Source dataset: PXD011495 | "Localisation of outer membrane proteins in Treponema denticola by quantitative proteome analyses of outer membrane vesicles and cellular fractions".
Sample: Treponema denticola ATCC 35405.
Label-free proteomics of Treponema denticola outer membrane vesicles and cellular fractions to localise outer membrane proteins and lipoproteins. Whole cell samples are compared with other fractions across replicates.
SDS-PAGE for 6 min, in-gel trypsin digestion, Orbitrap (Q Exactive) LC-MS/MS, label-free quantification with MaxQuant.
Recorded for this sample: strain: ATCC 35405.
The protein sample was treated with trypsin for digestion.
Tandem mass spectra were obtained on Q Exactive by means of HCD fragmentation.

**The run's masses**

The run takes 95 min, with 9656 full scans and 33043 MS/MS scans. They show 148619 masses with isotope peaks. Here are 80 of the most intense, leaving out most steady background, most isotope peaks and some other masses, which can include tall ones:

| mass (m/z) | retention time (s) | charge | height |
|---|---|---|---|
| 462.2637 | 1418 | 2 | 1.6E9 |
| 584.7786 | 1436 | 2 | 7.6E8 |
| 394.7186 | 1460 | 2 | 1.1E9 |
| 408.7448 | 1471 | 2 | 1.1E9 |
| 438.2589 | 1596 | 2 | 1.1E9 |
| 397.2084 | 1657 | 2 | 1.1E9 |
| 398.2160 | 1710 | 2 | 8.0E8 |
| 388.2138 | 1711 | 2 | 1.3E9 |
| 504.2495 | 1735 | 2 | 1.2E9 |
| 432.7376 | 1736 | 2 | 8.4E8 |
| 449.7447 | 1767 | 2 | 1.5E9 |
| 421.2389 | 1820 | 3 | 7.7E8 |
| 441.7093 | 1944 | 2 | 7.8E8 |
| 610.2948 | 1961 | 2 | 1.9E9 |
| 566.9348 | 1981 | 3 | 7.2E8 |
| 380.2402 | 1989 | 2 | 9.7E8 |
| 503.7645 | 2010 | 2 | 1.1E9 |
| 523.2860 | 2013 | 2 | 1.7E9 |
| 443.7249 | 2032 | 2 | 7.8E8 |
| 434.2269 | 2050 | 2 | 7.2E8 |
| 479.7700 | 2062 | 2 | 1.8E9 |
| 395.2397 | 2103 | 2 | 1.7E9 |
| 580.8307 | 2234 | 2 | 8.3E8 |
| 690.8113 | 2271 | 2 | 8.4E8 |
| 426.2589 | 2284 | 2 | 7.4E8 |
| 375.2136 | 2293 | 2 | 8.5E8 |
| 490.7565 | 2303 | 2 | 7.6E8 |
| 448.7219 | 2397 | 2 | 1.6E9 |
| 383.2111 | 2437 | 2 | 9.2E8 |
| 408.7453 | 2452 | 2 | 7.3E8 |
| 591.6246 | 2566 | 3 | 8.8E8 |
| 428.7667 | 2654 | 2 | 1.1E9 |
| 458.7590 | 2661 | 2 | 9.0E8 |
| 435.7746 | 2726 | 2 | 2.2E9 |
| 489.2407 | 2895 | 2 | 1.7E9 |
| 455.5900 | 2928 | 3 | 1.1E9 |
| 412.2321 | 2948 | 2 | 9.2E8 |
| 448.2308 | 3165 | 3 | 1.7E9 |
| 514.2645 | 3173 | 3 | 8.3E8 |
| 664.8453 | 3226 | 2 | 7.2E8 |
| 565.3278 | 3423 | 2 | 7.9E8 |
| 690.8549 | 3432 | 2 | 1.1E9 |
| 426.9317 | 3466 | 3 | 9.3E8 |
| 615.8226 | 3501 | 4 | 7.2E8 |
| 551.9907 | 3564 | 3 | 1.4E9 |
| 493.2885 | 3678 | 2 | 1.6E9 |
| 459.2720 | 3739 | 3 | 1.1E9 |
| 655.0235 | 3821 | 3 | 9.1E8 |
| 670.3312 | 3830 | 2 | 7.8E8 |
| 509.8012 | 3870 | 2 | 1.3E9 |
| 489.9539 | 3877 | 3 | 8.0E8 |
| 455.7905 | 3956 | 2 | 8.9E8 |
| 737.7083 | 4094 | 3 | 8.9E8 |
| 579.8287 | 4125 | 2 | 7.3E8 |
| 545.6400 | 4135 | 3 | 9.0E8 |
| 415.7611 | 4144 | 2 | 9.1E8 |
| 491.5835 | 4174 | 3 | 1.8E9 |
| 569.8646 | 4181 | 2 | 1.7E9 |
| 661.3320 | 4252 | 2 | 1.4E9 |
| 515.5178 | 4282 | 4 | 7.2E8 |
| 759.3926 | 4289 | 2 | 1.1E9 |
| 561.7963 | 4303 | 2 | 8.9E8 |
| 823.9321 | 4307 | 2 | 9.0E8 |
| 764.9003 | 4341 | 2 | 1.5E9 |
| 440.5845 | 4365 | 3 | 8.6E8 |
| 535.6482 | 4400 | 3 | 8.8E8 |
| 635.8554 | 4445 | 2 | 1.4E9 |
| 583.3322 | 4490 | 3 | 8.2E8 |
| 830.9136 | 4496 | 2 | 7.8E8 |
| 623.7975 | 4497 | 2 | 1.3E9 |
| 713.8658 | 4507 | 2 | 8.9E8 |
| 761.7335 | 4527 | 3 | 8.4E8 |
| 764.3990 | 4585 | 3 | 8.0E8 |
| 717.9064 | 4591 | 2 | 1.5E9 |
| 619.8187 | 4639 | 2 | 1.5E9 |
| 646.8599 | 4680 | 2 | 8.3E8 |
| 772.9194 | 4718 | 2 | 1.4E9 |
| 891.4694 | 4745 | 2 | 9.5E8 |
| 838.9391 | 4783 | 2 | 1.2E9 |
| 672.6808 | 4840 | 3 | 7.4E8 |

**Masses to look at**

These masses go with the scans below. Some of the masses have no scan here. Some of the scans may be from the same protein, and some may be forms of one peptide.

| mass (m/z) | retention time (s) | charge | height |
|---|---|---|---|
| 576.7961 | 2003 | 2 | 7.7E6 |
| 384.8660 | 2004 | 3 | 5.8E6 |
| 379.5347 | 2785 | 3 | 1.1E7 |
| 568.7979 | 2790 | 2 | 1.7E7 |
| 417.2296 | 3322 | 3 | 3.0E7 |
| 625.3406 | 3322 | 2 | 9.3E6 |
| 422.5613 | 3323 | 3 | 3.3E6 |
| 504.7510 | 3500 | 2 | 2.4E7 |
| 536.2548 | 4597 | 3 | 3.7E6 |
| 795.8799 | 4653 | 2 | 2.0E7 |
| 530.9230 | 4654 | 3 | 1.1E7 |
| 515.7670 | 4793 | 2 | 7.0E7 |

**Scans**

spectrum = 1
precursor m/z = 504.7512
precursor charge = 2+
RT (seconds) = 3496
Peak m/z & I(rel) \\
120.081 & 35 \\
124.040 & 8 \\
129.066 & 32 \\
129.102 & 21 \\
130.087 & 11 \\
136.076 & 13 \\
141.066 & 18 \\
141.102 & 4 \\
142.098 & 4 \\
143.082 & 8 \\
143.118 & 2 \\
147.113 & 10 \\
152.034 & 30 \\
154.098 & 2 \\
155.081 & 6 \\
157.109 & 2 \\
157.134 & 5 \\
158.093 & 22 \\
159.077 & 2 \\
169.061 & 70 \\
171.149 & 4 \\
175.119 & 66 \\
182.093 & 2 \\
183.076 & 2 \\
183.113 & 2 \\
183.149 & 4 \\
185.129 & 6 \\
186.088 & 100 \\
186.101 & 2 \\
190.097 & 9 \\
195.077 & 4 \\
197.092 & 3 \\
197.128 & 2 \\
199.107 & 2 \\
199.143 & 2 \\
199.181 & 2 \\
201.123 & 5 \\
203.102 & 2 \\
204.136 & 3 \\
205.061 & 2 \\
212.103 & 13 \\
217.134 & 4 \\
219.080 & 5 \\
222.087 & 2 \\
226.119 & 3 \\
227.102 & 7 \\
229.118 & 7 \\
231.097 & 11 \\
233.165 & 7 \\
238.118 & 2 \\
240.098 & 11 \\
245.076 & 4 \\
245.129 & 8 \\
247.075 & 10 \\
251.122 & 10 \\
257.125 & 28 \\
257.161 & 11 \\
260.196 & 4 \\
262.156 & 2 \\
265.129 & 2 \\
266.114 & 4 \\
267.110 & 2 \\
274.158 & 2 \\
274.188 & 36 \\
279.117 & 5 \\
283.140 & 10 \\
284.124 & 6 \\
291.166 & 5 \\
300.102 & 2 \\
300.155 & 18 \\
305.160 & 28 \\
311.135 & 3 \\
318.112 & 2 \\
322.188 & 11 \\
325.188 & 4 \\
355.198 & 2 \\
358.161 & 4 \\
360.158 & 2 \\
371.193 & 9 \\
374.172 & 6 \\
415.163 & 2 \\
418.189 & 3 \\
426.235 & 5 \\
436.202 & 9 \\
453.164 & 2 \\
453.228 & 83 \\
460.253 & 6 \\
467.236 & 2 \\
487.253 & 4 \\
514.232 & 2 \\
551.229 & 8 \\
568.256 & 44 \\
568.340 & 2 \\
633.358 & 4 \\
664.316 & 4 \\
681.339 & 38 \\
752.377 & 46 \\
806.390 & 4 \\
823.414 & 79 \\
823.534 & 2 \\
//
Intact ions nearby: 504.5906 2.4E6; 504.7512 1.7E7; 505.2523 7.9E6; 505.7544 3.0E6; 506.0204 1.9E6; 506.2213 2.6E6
Peak identities: {"y1 +R": 175.119, "y2 +F": 322.188, "y3 +M": 453.228, "y4 +D": 568.256, "y5 +L": 681.339, "y6 +A": 752.377, "y7 +A": 823.414, "b2 +GQ": 186.088, "b3 +A": 257.125, "y1-18": 157.109, "y2-17": 305.160, "y3-17": 436.202, "y4-17": 551.229, "y5-17": 664.316, "y7-17": 806.390, "y8-18^2+": 467.236, "b2-17": 169.061, "b3-17": 240.098, "b4-17": 311.135, "a2": 158.093, "int(AA)": 143.082, "int(AL-28)": 157.134, "int(AL)": 185.129, "int(LD-28)": 201.123, "int(DM-28)": 219.080, "int(LD)": 229.118, "int(DM)": 247.075, "int(MF-28)": 251.122, "int(MF)": 279.117, "int(ALD)": 300.155, "int(LDM)": 360.158, "int(AALD)": 371.193, "imm. F": 120.081}
Assignment: GQAALDMFR (0.99)
Source protein: Lipoprotein (TDE_1190, Q73NG3)

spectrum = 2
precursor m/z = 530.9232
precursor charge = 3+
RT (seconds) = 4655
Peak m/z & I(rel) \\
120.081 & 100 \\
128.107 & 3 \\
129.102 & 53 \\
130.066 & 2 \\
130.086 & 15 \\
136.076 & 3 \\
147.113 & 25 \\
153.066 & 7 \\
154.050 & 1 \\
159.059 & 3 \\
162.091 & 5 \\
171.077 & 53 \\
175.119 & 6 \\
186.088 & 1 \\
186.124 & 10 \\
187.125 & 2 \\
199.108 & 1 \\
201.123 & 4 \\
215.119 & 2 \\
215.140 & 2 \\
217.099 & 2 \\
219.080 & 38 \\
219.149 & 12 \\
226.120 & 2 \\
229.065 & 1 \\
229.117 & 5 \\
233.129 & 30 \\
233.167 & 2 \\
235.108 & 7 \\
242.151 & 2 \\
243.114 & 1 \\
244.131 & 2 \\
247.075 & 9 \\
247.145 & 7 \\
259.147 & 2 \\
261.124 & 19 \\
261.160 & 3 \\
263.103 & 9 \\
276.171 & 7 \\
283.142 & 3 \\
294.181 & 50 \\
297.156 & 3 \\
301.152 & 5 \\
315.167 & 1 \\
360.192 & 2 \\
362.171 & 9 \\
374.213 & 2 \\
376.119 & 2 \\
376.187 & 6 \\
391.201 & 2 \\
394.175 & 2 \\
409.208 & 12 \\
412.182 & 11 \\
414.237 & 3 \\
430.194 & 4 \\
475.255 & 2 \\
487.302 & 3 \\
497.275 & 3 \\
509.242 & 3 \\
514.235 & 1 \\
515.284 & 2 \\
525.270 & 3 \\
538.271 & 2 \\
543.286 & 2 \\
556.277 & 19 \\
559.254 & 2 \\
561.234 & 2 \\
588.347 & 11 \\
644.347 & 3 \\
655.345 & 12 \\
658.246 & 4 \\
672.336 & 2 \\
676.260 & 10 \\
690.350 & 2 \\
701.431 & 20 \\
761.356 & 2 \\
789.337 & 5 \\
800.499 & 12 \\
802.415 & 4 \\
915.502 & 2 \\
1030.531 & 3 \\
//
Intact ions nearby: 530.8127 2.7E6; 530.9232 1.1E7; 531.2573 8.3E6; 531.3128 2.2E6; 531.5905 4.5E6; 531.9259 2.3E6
Peak identities: {"y1 +K": 147.113, "y2 +F": 294.181, "y3 +D": 409.208, "y4 +F": 556.277, "y5 +V": 655.345, "y6 +F": 802.415, "y7 +L": 915.502, "y8 +D": 1030.531, "b2 +DM": 247.075, "b3 +E": 376.119, "b5 +GK": 561.234, "b6 +D": 676.260, "y1-18": 129.102, "y1-17": 130.086, "y2-18": 276.171, "y3-18": 391.201, "y4-18": 538.271, "b2-18": 229.065, "b6-18": 658.246, "b9-18^2+": 509.242, "a2": 219.080, "int(GK)": 186.124, "int(DL-28)": 201.123, "int(FV-28)": 219.149, "int(DL)": 229.117, "int(LF-28)": 233.167, "int(FD-28)": 235.108, "int(KD)": 244.131, "int(FV)": 247.145, "int(LF)": 261.160, "int(FD)": 263.103, "int(EGK-18)": 297.156, "int(GKD)": 301.152, "int(EGK)": 315.167, "int(VFD)": 362.171, "int(DLF)": 376.187, "int(GKDL)": 414.237, "int(EGKD)": 430.194, "int(DLFV)": 475.255, "imm. F": 120.081}
Assignment: DMEGKDLFVFDFK (0.99)
Source protein: Lipoprotein (TDE_1190, Q73NG3)

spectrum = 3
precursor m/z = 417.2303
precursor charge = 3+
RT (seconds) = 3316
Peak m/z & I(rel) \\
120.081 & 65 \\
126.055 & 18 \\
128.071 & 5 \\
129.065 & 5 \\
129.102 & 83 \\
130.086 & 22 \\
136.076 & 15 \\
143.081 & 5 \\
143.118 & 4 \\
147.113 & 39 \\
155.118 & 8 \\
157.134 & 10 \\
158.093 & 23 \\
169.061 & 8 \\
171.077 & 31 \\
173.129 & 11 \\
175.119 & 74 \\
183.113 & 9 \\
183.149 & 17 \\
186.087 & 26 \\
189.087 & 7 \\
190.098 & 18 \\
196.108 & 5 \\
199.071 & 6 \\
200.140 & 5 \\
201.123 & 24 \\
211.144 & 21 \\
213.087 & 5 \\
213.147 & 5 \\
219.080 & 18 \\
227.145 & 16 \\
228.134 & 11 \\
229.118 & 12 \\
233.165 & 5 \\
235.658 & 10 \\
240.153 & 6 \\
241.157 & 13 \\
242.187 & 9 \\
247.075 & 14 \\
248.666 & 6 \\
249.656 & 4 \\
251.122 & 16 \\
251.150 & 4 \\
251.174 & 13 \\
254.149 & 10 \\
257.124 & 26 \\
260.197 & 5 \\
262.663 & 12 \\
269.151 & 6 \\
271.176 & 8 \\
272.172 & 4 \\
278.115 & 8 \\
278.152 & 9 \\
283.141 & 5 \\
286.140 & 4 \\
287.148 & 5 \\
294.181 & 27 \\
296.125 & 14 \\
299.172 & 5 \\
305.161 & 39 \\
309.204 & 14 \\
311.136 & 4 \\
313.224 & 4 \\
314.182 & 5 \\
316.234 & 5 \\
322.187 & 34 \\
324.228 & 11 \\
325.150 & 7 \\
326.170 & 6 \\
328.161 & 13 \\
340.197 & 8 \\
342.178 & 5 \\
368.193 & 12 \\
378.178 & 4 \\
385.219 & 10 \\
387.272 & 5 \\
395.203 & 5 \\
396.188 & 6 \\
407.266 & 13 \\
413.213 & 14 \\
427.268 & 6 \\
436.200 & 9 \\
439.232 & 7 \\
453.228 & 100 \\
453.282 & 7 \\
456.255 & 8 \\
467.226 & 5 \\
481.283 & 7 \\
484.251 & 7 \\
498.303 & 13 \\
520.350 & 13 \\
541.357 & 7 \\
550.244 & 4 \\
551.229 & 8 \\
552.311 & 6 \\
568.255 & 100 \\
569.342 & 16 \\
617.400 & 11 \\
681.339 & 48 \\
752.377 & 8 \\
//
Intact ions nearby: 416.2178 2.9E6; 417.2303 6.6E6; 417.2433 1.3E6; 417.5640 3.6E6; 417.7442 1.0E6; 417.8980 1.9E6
Relative to scan 1, this peptide measures about 241.18 Da heavier. Recurring here: that scan's y1, y2, y3, y4, y5 and y6. Moved by the same mass: scan 1's b2 to 427.268 (b4 here), b3 to 498.303 (b5 here).
Peak identities: {"y1 +R": 175.119, "y2 +F": 322.187, "y3 +M": 453.228, "y4 +D": 568.255, "y5 +L": 681.339, "y6 +A": 752.377, "b2 +LK": 242.187, "b4 +GQ": 427.268, "b5 +A": 498.303, "b5^2+": 249.656, "b6 +A": 569.342, "y1-17": 158.093, "y2-17": 305.161, "y3-17": 436.200, "y4-18": 550.244, "y4-17": 551.229, "b6-17": 552.311, "int(GQA)": 257.124, "int(KGQ)": 314.182, "int(GQAA)": 328.161, "int(KGQA)": 385.219, "imm. F": 120.081}
Assignment: LKGQAALDMFR (0.98)
Source protein: Lipoprotein (TDE_1190, Q73NG3)

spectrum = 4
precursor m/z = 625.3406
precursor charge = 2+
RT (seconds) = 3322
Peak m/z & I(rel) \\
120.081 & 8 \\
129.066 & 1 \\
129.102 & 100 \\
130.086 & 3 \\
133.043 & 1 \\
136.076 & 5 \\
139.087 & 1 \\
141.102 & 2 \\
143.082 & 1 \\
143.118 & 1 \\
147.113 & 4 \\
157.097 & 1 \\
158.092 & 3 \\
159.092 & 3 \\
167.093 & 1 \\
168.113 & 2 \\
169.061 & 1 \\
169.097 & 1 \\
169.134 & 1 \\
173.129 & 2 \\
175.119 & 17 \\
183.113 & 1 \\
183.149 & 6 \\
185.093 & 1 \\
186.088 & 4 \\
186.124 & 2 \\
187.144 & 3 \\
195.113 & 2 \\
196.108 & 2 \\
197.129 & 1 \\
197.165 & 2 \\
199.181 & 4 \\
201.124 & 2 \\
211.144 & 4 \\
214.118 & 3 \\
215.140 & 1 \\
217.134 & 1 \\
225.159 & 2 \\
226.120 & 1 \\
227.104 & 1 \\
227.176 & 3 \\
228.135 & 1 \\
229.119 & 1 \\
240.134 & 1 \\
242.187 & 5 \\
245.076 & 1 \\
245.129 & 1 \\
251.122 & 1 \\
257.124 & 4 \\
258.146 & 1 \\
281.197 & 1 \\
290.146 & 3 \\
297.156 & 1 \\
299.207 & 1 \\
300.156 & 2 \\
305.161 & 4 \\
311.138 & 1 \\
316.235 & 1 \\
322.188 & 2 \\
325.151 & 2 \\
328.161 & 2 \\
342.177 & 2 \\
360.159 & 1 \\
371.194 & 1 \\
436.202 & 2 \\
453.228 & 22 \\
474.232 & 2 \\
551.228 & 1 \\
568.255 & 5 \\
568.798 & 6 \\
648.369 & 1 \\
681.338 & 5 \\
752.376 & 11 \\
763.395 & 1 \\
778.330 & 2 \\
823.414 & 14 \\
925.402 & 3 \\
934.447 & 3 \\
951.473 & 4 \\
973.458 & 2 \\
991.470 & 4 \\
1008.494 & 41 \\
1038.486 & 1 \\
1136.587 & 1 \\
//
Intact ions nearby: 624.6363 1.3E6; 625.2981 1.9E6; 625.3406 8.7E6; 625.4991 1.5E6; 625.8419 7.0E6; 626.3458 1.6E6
Same neutral mass as scan 3, in a different charge state and at about the same time. Shared peaks include scan 3's b2, y1, y2, y3, y4, y5 and y6.
Peak identities: {"y1 +R": 175.119, "y2 +F": 322.188, "y3 +M": 453.228, "y4 +D": 568.255, "y5 +L": 681.338, "y6 +A": 752.376, "y7 +A": 823.414, "y8 +Q": 951.473, "y9 +G": 1008.494, "y10 +K": 1136.587, "y10^2+": 568.798, "b2 +LK": 242.187, "b3 +G": 299.207, "y1-17": 158.092, "y2-17": 305.161, "y3-17": 436.202, "y4-17": 551.228, "y8-17": 934.447, "y9-17": 991.470, "b2-17": 225.159, "b3-18": 281.197, "int(AA)": 143.082, "int(GQ)": 186.088, "int(KG)": 186.124, "int(LD-28)": 201.124, "int(LD)": 229.119, "int(GQA)": 257.124, "int(ALD)": 300.156, "int(GQAA)": 328.161, "int(LDM)": 360.159, "int(AALD)": 371.194, "imm. F": 120.081}
Assignment: LKGQAALDMFR (0.99)
Source protein: Lipoprotein (TDE_1190, Q73NG3)

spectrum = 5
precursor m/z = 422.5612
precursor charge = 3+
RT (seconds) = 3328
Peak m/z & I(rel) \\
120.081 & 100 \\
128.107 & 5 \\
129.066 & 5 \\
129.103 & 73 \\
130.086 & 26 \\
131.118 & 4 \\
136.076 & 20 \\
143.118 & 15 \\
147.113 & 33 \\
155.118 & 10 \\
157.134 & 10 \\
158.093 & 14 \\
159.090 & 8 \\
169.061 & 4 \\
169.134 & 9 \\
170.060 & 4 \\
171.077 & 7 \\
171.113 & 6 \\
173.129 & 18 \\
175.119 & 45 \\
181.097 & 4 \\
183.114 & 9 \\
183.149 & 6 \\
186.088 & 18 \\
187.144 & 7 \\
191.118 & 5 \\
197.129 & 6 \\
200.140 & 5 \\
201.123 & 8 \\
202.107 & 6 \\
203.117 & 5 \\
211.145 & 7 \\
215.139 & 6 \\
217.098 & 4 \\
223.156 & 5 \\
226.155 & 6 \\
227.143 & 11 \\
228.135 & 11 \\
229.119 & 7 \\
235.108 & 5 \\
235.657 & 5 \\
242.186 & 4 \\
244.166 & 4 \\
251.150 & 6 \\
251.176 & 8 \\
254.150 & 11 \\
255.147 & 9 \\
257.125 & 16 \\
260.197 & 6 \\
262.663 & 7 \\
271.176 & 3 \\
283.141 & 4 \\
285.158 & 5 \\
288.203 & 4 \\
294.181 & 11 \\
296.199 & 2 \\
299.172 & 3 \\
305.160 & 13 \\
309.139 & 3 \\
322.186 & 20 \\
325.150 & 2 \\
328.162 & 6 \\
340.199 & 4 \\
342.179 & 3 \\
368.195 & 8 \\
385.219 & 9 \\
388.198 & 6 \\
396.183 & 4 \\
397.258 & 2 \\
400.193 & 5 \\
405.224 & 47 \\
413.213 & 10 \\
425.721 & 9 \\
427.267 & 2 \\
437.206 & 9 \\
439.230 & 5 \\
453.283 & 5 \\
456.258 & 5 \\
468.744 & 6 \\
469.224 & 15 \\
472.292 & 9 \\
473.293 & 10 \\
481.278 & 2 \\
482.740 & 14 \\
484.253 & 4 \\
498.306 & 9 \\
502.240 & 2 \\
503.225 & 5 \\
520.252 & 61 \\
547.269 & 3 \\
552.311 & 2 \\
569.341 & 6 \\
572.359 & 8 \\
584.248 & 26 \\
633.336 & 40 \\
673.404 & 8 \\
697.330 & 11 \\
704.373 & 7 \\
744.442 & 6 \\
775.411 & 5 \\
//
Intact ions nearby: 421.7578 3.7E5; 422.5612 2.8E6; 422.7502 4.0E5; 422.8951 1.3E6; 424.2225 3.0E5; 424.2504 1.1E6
Against scan 3, this peptide measures about 15.99 Da heavier. Shared peaks include that scan's b2, b4, b5, b6, y1 and y2. Moved by the same mass: that scan's y3 to 469.224, y4 to 584.248, y5 to 697.330.
Peak identities: {"y1 +R": 175.119, "y2 +F": 322.186, "y3 +M[Oxidation]": 469.224, "y4 +D": 584.248, "y5 +L": 697.330, "b2 +LK": 242.186, "b4 +GQ": 427.267, "b5 +A": 498.306, "b6 +A": 569.341, "y1-17": 158.093, "y2-17": 305.160, "y3-64": 405.224, "y4-64": 520.252, "y6-64": 704.373, "y7-64": 775.411, "b5-17": 481.278, "b6-17": 552.311, "prec^2+": 633.336, "int(GQA)": 257.125, "int(GQAA)": 328.162, "int(KGQA)": 385.219, "imm. F": 120.081}
Assignment: LKGQAALDM[Oxidation]FR (0.99)
Source protein: Lipoprotein (TDE_1190, Q73NG3)

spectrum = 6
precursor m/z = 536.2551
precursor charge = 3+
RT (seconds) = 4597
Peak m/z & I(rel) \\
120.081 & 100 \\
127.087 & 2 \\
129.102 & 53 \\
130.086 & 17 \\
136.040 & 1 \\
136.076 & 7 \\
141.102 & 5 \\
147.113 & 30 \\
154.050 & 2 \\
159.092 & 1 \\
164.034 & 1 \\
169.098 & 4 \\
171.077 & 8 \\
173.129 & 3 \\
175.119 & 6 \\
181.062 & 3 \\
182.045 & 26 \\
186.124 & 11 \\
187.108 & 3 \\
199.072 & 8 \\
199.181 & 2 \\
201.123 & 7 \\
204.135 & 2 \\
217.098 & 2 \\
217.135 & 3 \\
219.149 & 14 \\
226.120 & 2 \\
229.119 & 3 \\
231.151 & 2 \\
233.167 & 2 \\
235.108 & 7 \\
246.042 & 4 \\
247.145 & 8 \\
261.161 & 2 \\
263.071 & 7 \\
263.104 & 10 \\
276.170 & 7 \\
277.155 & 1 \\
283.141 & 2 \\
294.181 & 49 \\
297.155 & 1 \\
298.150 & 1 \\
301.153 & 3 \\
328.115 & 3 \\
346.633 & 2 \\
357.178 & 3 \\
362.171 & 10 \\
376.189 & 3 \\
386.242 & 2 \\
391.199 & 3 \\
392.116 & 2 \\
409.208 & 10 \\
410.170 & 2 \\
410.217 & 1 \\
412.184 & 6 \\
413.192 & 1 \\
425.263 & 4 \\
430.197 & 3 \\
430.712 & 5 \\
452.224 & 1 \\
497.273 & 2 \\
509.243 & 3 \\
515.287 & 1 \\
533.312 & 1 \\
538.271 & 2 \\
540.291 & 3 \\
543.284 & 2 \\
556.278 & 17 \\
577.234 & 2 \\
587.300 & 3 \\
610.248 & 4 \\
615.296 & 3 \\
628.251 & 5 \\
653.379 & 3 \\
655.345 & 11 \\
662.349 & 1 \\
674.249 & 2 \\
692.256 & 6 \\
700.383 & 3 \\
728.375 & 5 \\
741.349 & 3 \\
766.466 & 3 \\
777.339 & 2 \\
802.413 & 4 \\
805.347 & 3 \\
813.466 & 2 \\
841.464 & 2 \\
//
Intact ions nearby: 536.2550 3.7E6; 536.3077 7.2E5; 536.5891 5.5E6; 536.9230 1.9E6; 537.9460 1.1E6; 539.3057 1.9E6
Against scan 2, the neutral mass is about 16.00 Da heavier. Shared peaks include scan 2's y1, y2, y3, y4, y5 and y6. Moved by the same mass: that scan's b2 to 263.071, b3 to 392.116, b5 to 577.234, b6 to 692.256.
Peak identities: {"y1 +K": 147.113, "y2 +F": 294.181, "y3 +D": 409.208, "y4 +F": 556.278, "y5 +V": 655.345, "y6 +F": 802.413, "b2 +DM[Oxidation]": 263.071, "b3 +E": 392.116, "b5 +GK": 577.234, "b6 +D": 692.256, "b6^2+": 346.633, "b7 +L": 805.347, "y1-18": 129.102, "y1-17": 130.086, "y2-18": 276.170, "y2-17": 277.155, "y3-18": 391.199, "y4-18": 538.271, "b2-64": 199.072, "b3-64": 328.115, "b6-18": 674.249, "int(GK)": 186.124, "int(DL-28)": 201.123, "int(FV-28)": 219.149, "int(DL)": 229.119, "int(LF-28)": 233.167, "int(FD-28)": 235.108, "int(FV)": 247.145, "int(LF)": 261.161, "int(FD)": 263.104, "int(GKD)": 301.153, "int(VFD)": 362.171, "int(DLF)": 376.189, "int(FDF)": 410.170, "int(EGKD)": 430.197, "int(FVFD)": 509.243, "imm. F": 120.081}
Assignment: DM[Oxidation]EGKDLFVFDFK (0.99)
Source protein: Lipoprotein (TDE_1190, Q73NG3)

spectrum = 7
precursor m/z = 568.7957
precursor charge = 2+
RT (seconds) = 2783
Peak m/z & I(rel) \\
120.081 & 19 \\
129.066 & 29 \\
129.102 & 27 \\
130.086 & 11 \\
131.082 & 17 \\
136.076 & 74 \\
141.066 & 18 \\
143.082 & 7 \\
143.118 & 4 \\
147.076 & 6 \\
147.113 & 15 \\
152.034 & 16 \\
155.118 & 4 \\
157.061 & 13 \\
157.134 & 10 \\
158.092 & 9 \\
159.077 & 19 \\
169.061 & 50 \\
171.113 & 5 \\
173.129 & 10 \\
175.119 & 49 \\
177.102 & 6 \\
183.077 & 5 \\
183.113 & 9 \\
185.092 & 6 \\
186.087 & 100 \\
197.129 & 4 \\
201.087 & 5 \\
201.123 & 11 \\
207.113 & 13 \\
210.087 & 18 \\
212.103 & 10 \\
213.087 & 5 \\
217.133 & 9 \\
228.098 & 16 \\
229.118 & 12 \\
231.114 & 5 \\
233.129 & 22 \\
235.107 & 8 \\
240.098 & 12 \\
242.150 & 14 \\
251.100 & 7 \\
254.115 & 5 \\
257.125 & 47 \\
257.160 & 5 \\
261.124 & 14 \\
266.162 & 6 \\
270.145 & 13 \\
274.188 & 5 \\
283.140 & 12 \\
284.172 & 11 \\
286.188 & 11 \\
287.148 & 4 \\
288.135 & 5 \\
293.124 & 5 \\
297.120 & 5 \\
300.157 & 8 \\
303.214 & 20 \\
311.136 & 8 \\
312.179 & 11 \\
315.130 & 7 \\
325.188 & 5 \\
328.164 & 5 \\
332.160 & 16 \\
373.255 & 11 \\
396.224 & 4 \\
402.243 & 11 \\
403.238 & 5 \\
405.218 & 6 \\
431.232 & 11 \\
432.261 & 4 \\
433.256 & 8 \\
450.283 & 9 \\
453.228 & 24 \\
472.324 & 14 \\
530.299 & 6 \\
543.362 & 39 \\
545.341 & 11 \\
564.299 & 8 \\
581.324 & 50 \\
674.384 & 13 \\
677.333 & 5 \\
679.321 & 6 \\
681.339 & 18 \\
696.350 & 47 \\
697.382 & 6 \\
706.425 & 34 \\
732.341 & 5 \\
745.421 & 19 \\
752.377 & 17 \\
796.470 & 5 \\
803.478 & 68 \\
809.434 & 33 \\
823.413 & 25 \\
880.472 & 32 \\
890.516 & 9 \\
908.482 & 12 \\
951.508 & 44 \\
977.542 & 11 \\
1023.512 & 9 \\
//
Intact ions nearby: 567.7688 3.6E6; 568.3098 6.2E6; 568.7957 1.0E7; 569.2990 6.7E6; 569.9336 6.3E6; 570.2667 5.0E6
Against scan 1, this peptide measures about 128.09 Da heavier. Shared peaks include scan 1's b2 and b3. Moved by the same mass: scan 1's y1 to 303.214 (y2 here), y2 to 450.283 (y3 here), y3 to 581.324 (y4 here), y4 to 696.350 (y5 here), y5 to 809.434 (y6 here).
Peak identities: {"y1 +K": 147.113, "y2 +R": 303.214, "y3 +F": 450.283, "y4 +M": 581.324, "y5 +D": 696.350, "y6 +L": 809.434, "y6^2+": 405.218, "y7 +A": 880.472, "y8 +A": 951.508, "b2 +GQ": 186.087, "b3 +A": 257.125, "b4 +A": 328.164, "y1-18": 129.102, "y1-17": 130.086, "y2-17": 286.188, "y3-17": 433.256, "y4-17": 564.299, "y5-17": 679.321, "b2-17": 169.061, "b3-17": 240.098, "b4-17": 311.136, "a2": 158.092, "int(ALD)": 300.157, "imm. F": 120.081}
Assignment: GQAALDMFRK (0.90)
Source protein: Lipoprotein (TDE_1190, Q73NG3)
Another precursor seems to contribute: ASSSPYAVVVR (2+, m/z 568.31): b2 159.077, y1 175.119, y2 274.188, y3 373.255, y4 472.324, y5 543.362, y6 706.425, y7 803.478, y8 890.516, y9 977.542

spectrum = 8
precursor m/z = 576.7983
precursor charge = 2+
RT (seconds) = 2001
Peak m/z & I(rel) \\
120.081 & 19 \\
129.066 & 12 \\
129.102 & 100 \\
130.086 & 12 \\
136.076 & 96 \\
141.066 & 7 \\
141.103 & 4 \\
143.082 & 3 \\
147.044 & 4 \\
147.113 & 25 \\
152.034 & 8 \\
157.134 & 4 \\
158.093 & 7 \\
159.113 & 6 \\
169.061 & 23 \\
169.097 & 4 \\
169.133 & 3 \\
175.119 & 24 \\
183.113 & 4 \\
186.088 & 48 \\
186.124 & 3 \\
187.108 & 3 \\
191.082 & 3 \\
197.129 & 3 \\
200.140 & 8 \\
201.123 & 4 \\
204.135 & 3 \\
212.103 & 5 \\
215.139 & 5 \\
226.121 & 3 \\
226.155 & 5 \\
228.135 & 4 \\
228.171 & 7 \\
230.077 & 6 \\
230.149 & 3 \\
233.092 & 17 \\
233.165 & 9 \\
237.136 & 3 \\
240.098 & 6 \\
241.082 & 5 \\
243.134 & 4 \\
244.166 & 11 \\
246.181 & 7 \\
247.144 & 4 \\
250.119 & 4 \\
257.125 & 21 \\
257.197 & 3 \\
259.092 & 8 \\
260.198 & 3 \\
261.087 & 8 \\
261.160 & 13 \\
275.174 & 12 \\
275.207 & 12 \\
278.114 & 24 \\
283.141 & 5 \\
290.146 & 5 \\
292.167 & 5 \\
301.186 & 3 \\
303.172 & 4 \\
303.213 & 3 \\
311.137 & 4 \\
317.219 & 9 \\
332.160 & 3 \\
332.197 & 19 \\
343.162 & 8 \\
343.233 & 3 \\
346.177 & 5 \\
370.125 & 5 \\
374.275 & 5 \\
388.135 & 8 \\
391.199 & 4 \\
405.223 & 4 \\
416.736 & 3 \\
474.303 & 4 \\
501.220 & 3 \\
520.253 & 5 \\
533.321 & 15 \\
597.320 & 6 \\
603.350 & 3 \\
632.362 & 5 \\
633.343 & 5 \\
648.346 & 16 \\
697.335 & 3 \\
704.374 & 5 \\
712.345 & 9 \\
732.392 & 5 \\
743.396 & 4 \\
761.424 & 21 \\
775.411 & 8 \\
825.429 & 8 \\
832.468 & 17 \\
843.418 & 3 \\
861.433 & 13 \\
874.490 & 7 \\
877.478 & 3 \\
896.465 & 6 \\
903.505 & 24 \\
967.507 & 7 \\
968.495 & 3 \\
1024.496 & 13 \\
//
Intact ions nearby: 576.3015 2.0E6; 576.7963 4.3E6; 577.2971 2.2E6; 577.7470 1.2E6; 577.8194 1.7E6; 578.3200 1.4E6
Relative to scan 7, this peptide measures about 16.01 Da heavier. The peaks in common include that scan's b2, b3, y1 and y2. Shifted by that mass: that scan's y4 to 597.320, y5 to 712.345, y6 to 825.429, y7 to 896.465, y8 to 967.507.
Peak identities: {"y1 +K": 147.113, "y2 +R": 303.213, "y4 +M[Oxidation]F": 597.320, "y5 +D": 712.345, "y6 +L": 825.429, "y7 +A": 896.465, "y8 +A": 967.507, "b2 +GQ": 186.088, "b3 +A": 257.125, "y1-18": 129.102, "y1-17": 130.086, "y4-64": 533.321, "y5-64": 648.346, "y7-64": 832.468, "y8-64": 903.505, "b2-17": 169.061, "b3-17": 240.098, "b4-17": 311.137, "a2": 158.093, "imm. F": 120.081}
Assignment: GQAALDM[Oxidation]FRK (0.99)
Source protein: Lipoprotein (TDE_1190, Q73NG3)

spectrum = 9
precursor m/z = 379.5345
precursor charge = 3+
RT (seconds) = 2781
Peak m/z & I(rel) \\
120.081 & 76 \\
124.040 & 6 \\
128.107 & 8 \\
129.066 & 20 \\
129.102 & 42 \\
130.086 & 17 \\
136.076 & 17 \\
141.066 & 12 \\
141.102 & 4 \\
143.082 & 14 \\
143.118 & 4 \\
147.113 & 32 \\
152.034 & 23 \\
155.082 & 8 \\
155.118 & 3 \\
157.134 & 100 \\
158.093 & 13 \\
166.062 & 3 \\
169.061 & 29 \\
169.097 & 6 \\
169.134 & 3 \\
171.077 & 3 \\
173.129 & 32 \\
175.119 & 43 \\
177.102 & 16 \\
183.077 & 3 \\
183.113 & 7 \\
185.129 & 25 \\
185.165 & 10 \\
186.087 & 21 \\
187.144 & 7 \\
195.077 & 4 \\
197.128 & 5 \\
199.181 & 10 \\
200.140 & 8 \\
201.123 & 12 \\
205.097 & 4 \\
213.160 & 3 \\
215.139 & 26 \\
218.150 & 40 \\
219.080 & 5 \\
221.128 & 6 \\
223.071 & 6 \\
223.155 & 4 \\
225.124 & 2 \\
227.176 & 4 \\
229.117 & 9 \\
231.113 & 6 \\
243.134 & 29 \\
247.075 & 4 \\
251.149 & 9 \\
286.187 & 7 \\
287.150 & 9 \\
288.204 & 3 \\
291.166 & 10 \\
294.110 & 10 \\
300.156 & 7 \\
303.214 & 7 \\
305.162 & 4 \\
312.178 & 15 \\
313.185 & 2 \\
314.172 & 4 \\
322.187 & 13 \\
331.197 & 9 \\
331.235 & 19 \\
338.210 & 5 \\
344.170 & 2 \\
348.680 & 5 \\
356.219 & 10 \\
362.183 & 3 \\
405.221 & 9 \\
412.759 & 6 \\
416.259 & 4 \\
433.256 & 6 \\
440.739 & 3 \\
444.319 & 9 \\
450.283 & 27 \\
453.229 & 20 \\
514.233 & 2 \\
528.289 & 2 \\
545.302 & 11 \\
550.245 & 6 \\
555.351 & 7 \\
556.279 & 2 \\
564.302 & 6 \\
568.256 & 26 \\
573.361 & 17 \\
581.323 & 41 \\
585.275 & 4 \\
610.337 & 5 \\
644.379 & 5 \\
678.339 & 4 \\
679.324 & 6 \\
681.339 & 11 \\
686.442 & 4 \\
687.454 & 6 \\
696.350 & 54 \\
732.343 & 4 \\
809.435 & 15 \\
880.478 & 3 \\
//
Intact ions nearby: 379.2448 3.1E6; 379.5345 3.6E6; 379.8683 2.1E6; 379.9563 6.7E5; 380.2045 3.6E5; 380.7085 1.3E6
The same neutral mass as scan 7, at another charge and at about the same time. Shared peaks include scan 7's y1, y2, y3, y4, y5, y6, y6^2+ and y7.
Peak identities: {"y1 +K": 147.113, "y2 +R": 303.214, "y3 +F": 450.283, "y4 +M": 581.323, "y4^2+": 291.166, "y5 +D": 696.350, "y5^2+": 348.680, "y6 +L": 809.435, "y6^2+": 405.221, "y7 +A": 880.478, "y7^2+": 440.739, "b2 +GQ": 186.087, "b6": 556.279, "y1-18": 129.102, "y1-17": 130.086, "y2-17": 286.187, "y3-17": 433.256, "y4-17": 564.302, "y5-18": 678.339, "y5-17": 679.324, "b2-17": 169.061, "a2": 158.093, "int(ALD)": 300.156, "int(DMFR)": 550.245, "imm. F": 120.081}
Assignment: GQAALDMFRK (0.99)
Source protein: Lipoprotein (TDE_1190, Q73NG3)

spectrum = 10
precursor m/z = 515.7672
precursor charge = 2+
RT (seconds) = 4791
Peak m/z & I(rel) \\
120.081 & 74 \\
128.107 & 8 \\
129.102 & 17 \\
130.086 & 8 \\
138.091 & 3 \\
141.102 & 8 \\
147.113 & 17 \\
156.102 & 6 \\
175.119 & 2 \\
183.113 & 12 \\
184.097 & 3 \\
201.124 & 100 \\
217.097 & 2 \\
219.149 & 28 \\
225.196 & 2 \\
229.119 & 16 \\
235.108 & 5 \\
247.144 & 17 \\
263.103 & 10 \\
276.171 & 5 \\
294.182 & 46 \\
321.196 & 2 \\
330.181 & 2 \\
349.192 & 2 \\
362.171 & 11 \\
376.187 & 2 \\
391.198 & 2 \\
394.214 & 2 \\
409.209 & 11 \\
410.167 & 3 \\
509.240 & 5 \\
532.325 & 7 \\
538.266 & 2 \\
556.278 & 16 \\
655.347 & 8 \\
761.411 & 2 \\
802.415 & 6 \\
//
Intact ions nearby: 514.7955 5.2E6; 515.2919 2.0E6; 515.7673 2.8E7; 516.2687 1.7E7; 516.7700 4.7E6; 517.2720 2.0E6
Against scan 2, this peptide measures about 560.23 Da lighter. Shared peaks include scan 2's y1, y2, y3, y4, y5 and y6.
Peak identities: {"y1 +K": 147.113, "y2 +F": 294.182, "y3 +D": 409.209, "y4 +F": 556.278, "y5 +V": 655.347, "y6 +F": 802.415, "b2 +DL": 229.119, "b3 +F": 376.187, "y1-18": 129.102, "y1-17": 130.086, "y2-18": 276.171, "y3-18": 391.198, "y4-18": 538.266, "a2": 201.124, "int(FV-28)": 219.149, "int(FD-28)": 235.108, "int(FV)": 247.144, "int(FD)": 263.103, "int(VFD)": 362.171, "int(FVF)": 394.214, "int(FVFD)": 509.240, "imm. F": 120.081}
Assignment: DLFVFDFK (0.99)
Source protein: Lipoprotein (TDE_1190, Q73NG3)

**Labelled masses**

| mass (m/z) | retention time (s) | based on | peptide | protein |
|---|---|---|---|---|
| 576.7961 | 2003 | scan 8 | GQAALDM[Oxidation]FRK | Lipoprotein (Q73NG3) |
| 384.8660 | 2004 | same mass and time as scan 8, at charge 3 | GQAALDM[Oxidation]FRK | Lipoprotein (Q73NG3) |
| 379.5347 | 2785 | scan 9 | GQAALDMFRK | Lipoprotein (Q73NG3) |
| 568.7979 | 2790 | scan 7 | GQAALDMFRK | Lipoprotein (Q73NG3) |
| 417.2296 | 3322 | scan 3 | LKGQAALDMFR | Lipoprotein (Q73NG3) |
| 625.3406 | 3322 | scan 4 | LKGQAALDMFR | Lipoprotein (Q73NG3) |
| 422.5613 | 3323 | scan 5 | LKGQAALDM[Oxidation]FR | Lipoprotein (Q73NG3) |
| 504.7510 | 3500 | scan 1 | GQAALDMFR | Lipoprotein (Q73NG3) |
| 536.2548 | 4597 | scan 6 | DM[Oxidation]EGKDLFVFDFK | Lipoprotein (Q73NG3) |
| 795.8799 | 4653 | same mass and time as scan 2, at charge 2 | DMEGKDLFVFDFK | Lipoprotein (Q73NG3) |
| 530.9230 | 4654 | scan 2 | DMEGKDLFVFDFK | Lipoprotein (Q73NG3) |
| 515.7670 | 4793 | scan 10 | DLFVFDFK | Lipoprotein (Q73NG3) |

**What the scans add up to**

- Scans 1, 2, 3, 4, 5, 6, 7, 8, 9 and 10: 5 peptides of Lipoprotein (TDE_1190, Q73NG3). These scans cover residues 108-119 and 130-142 of its 146 residues.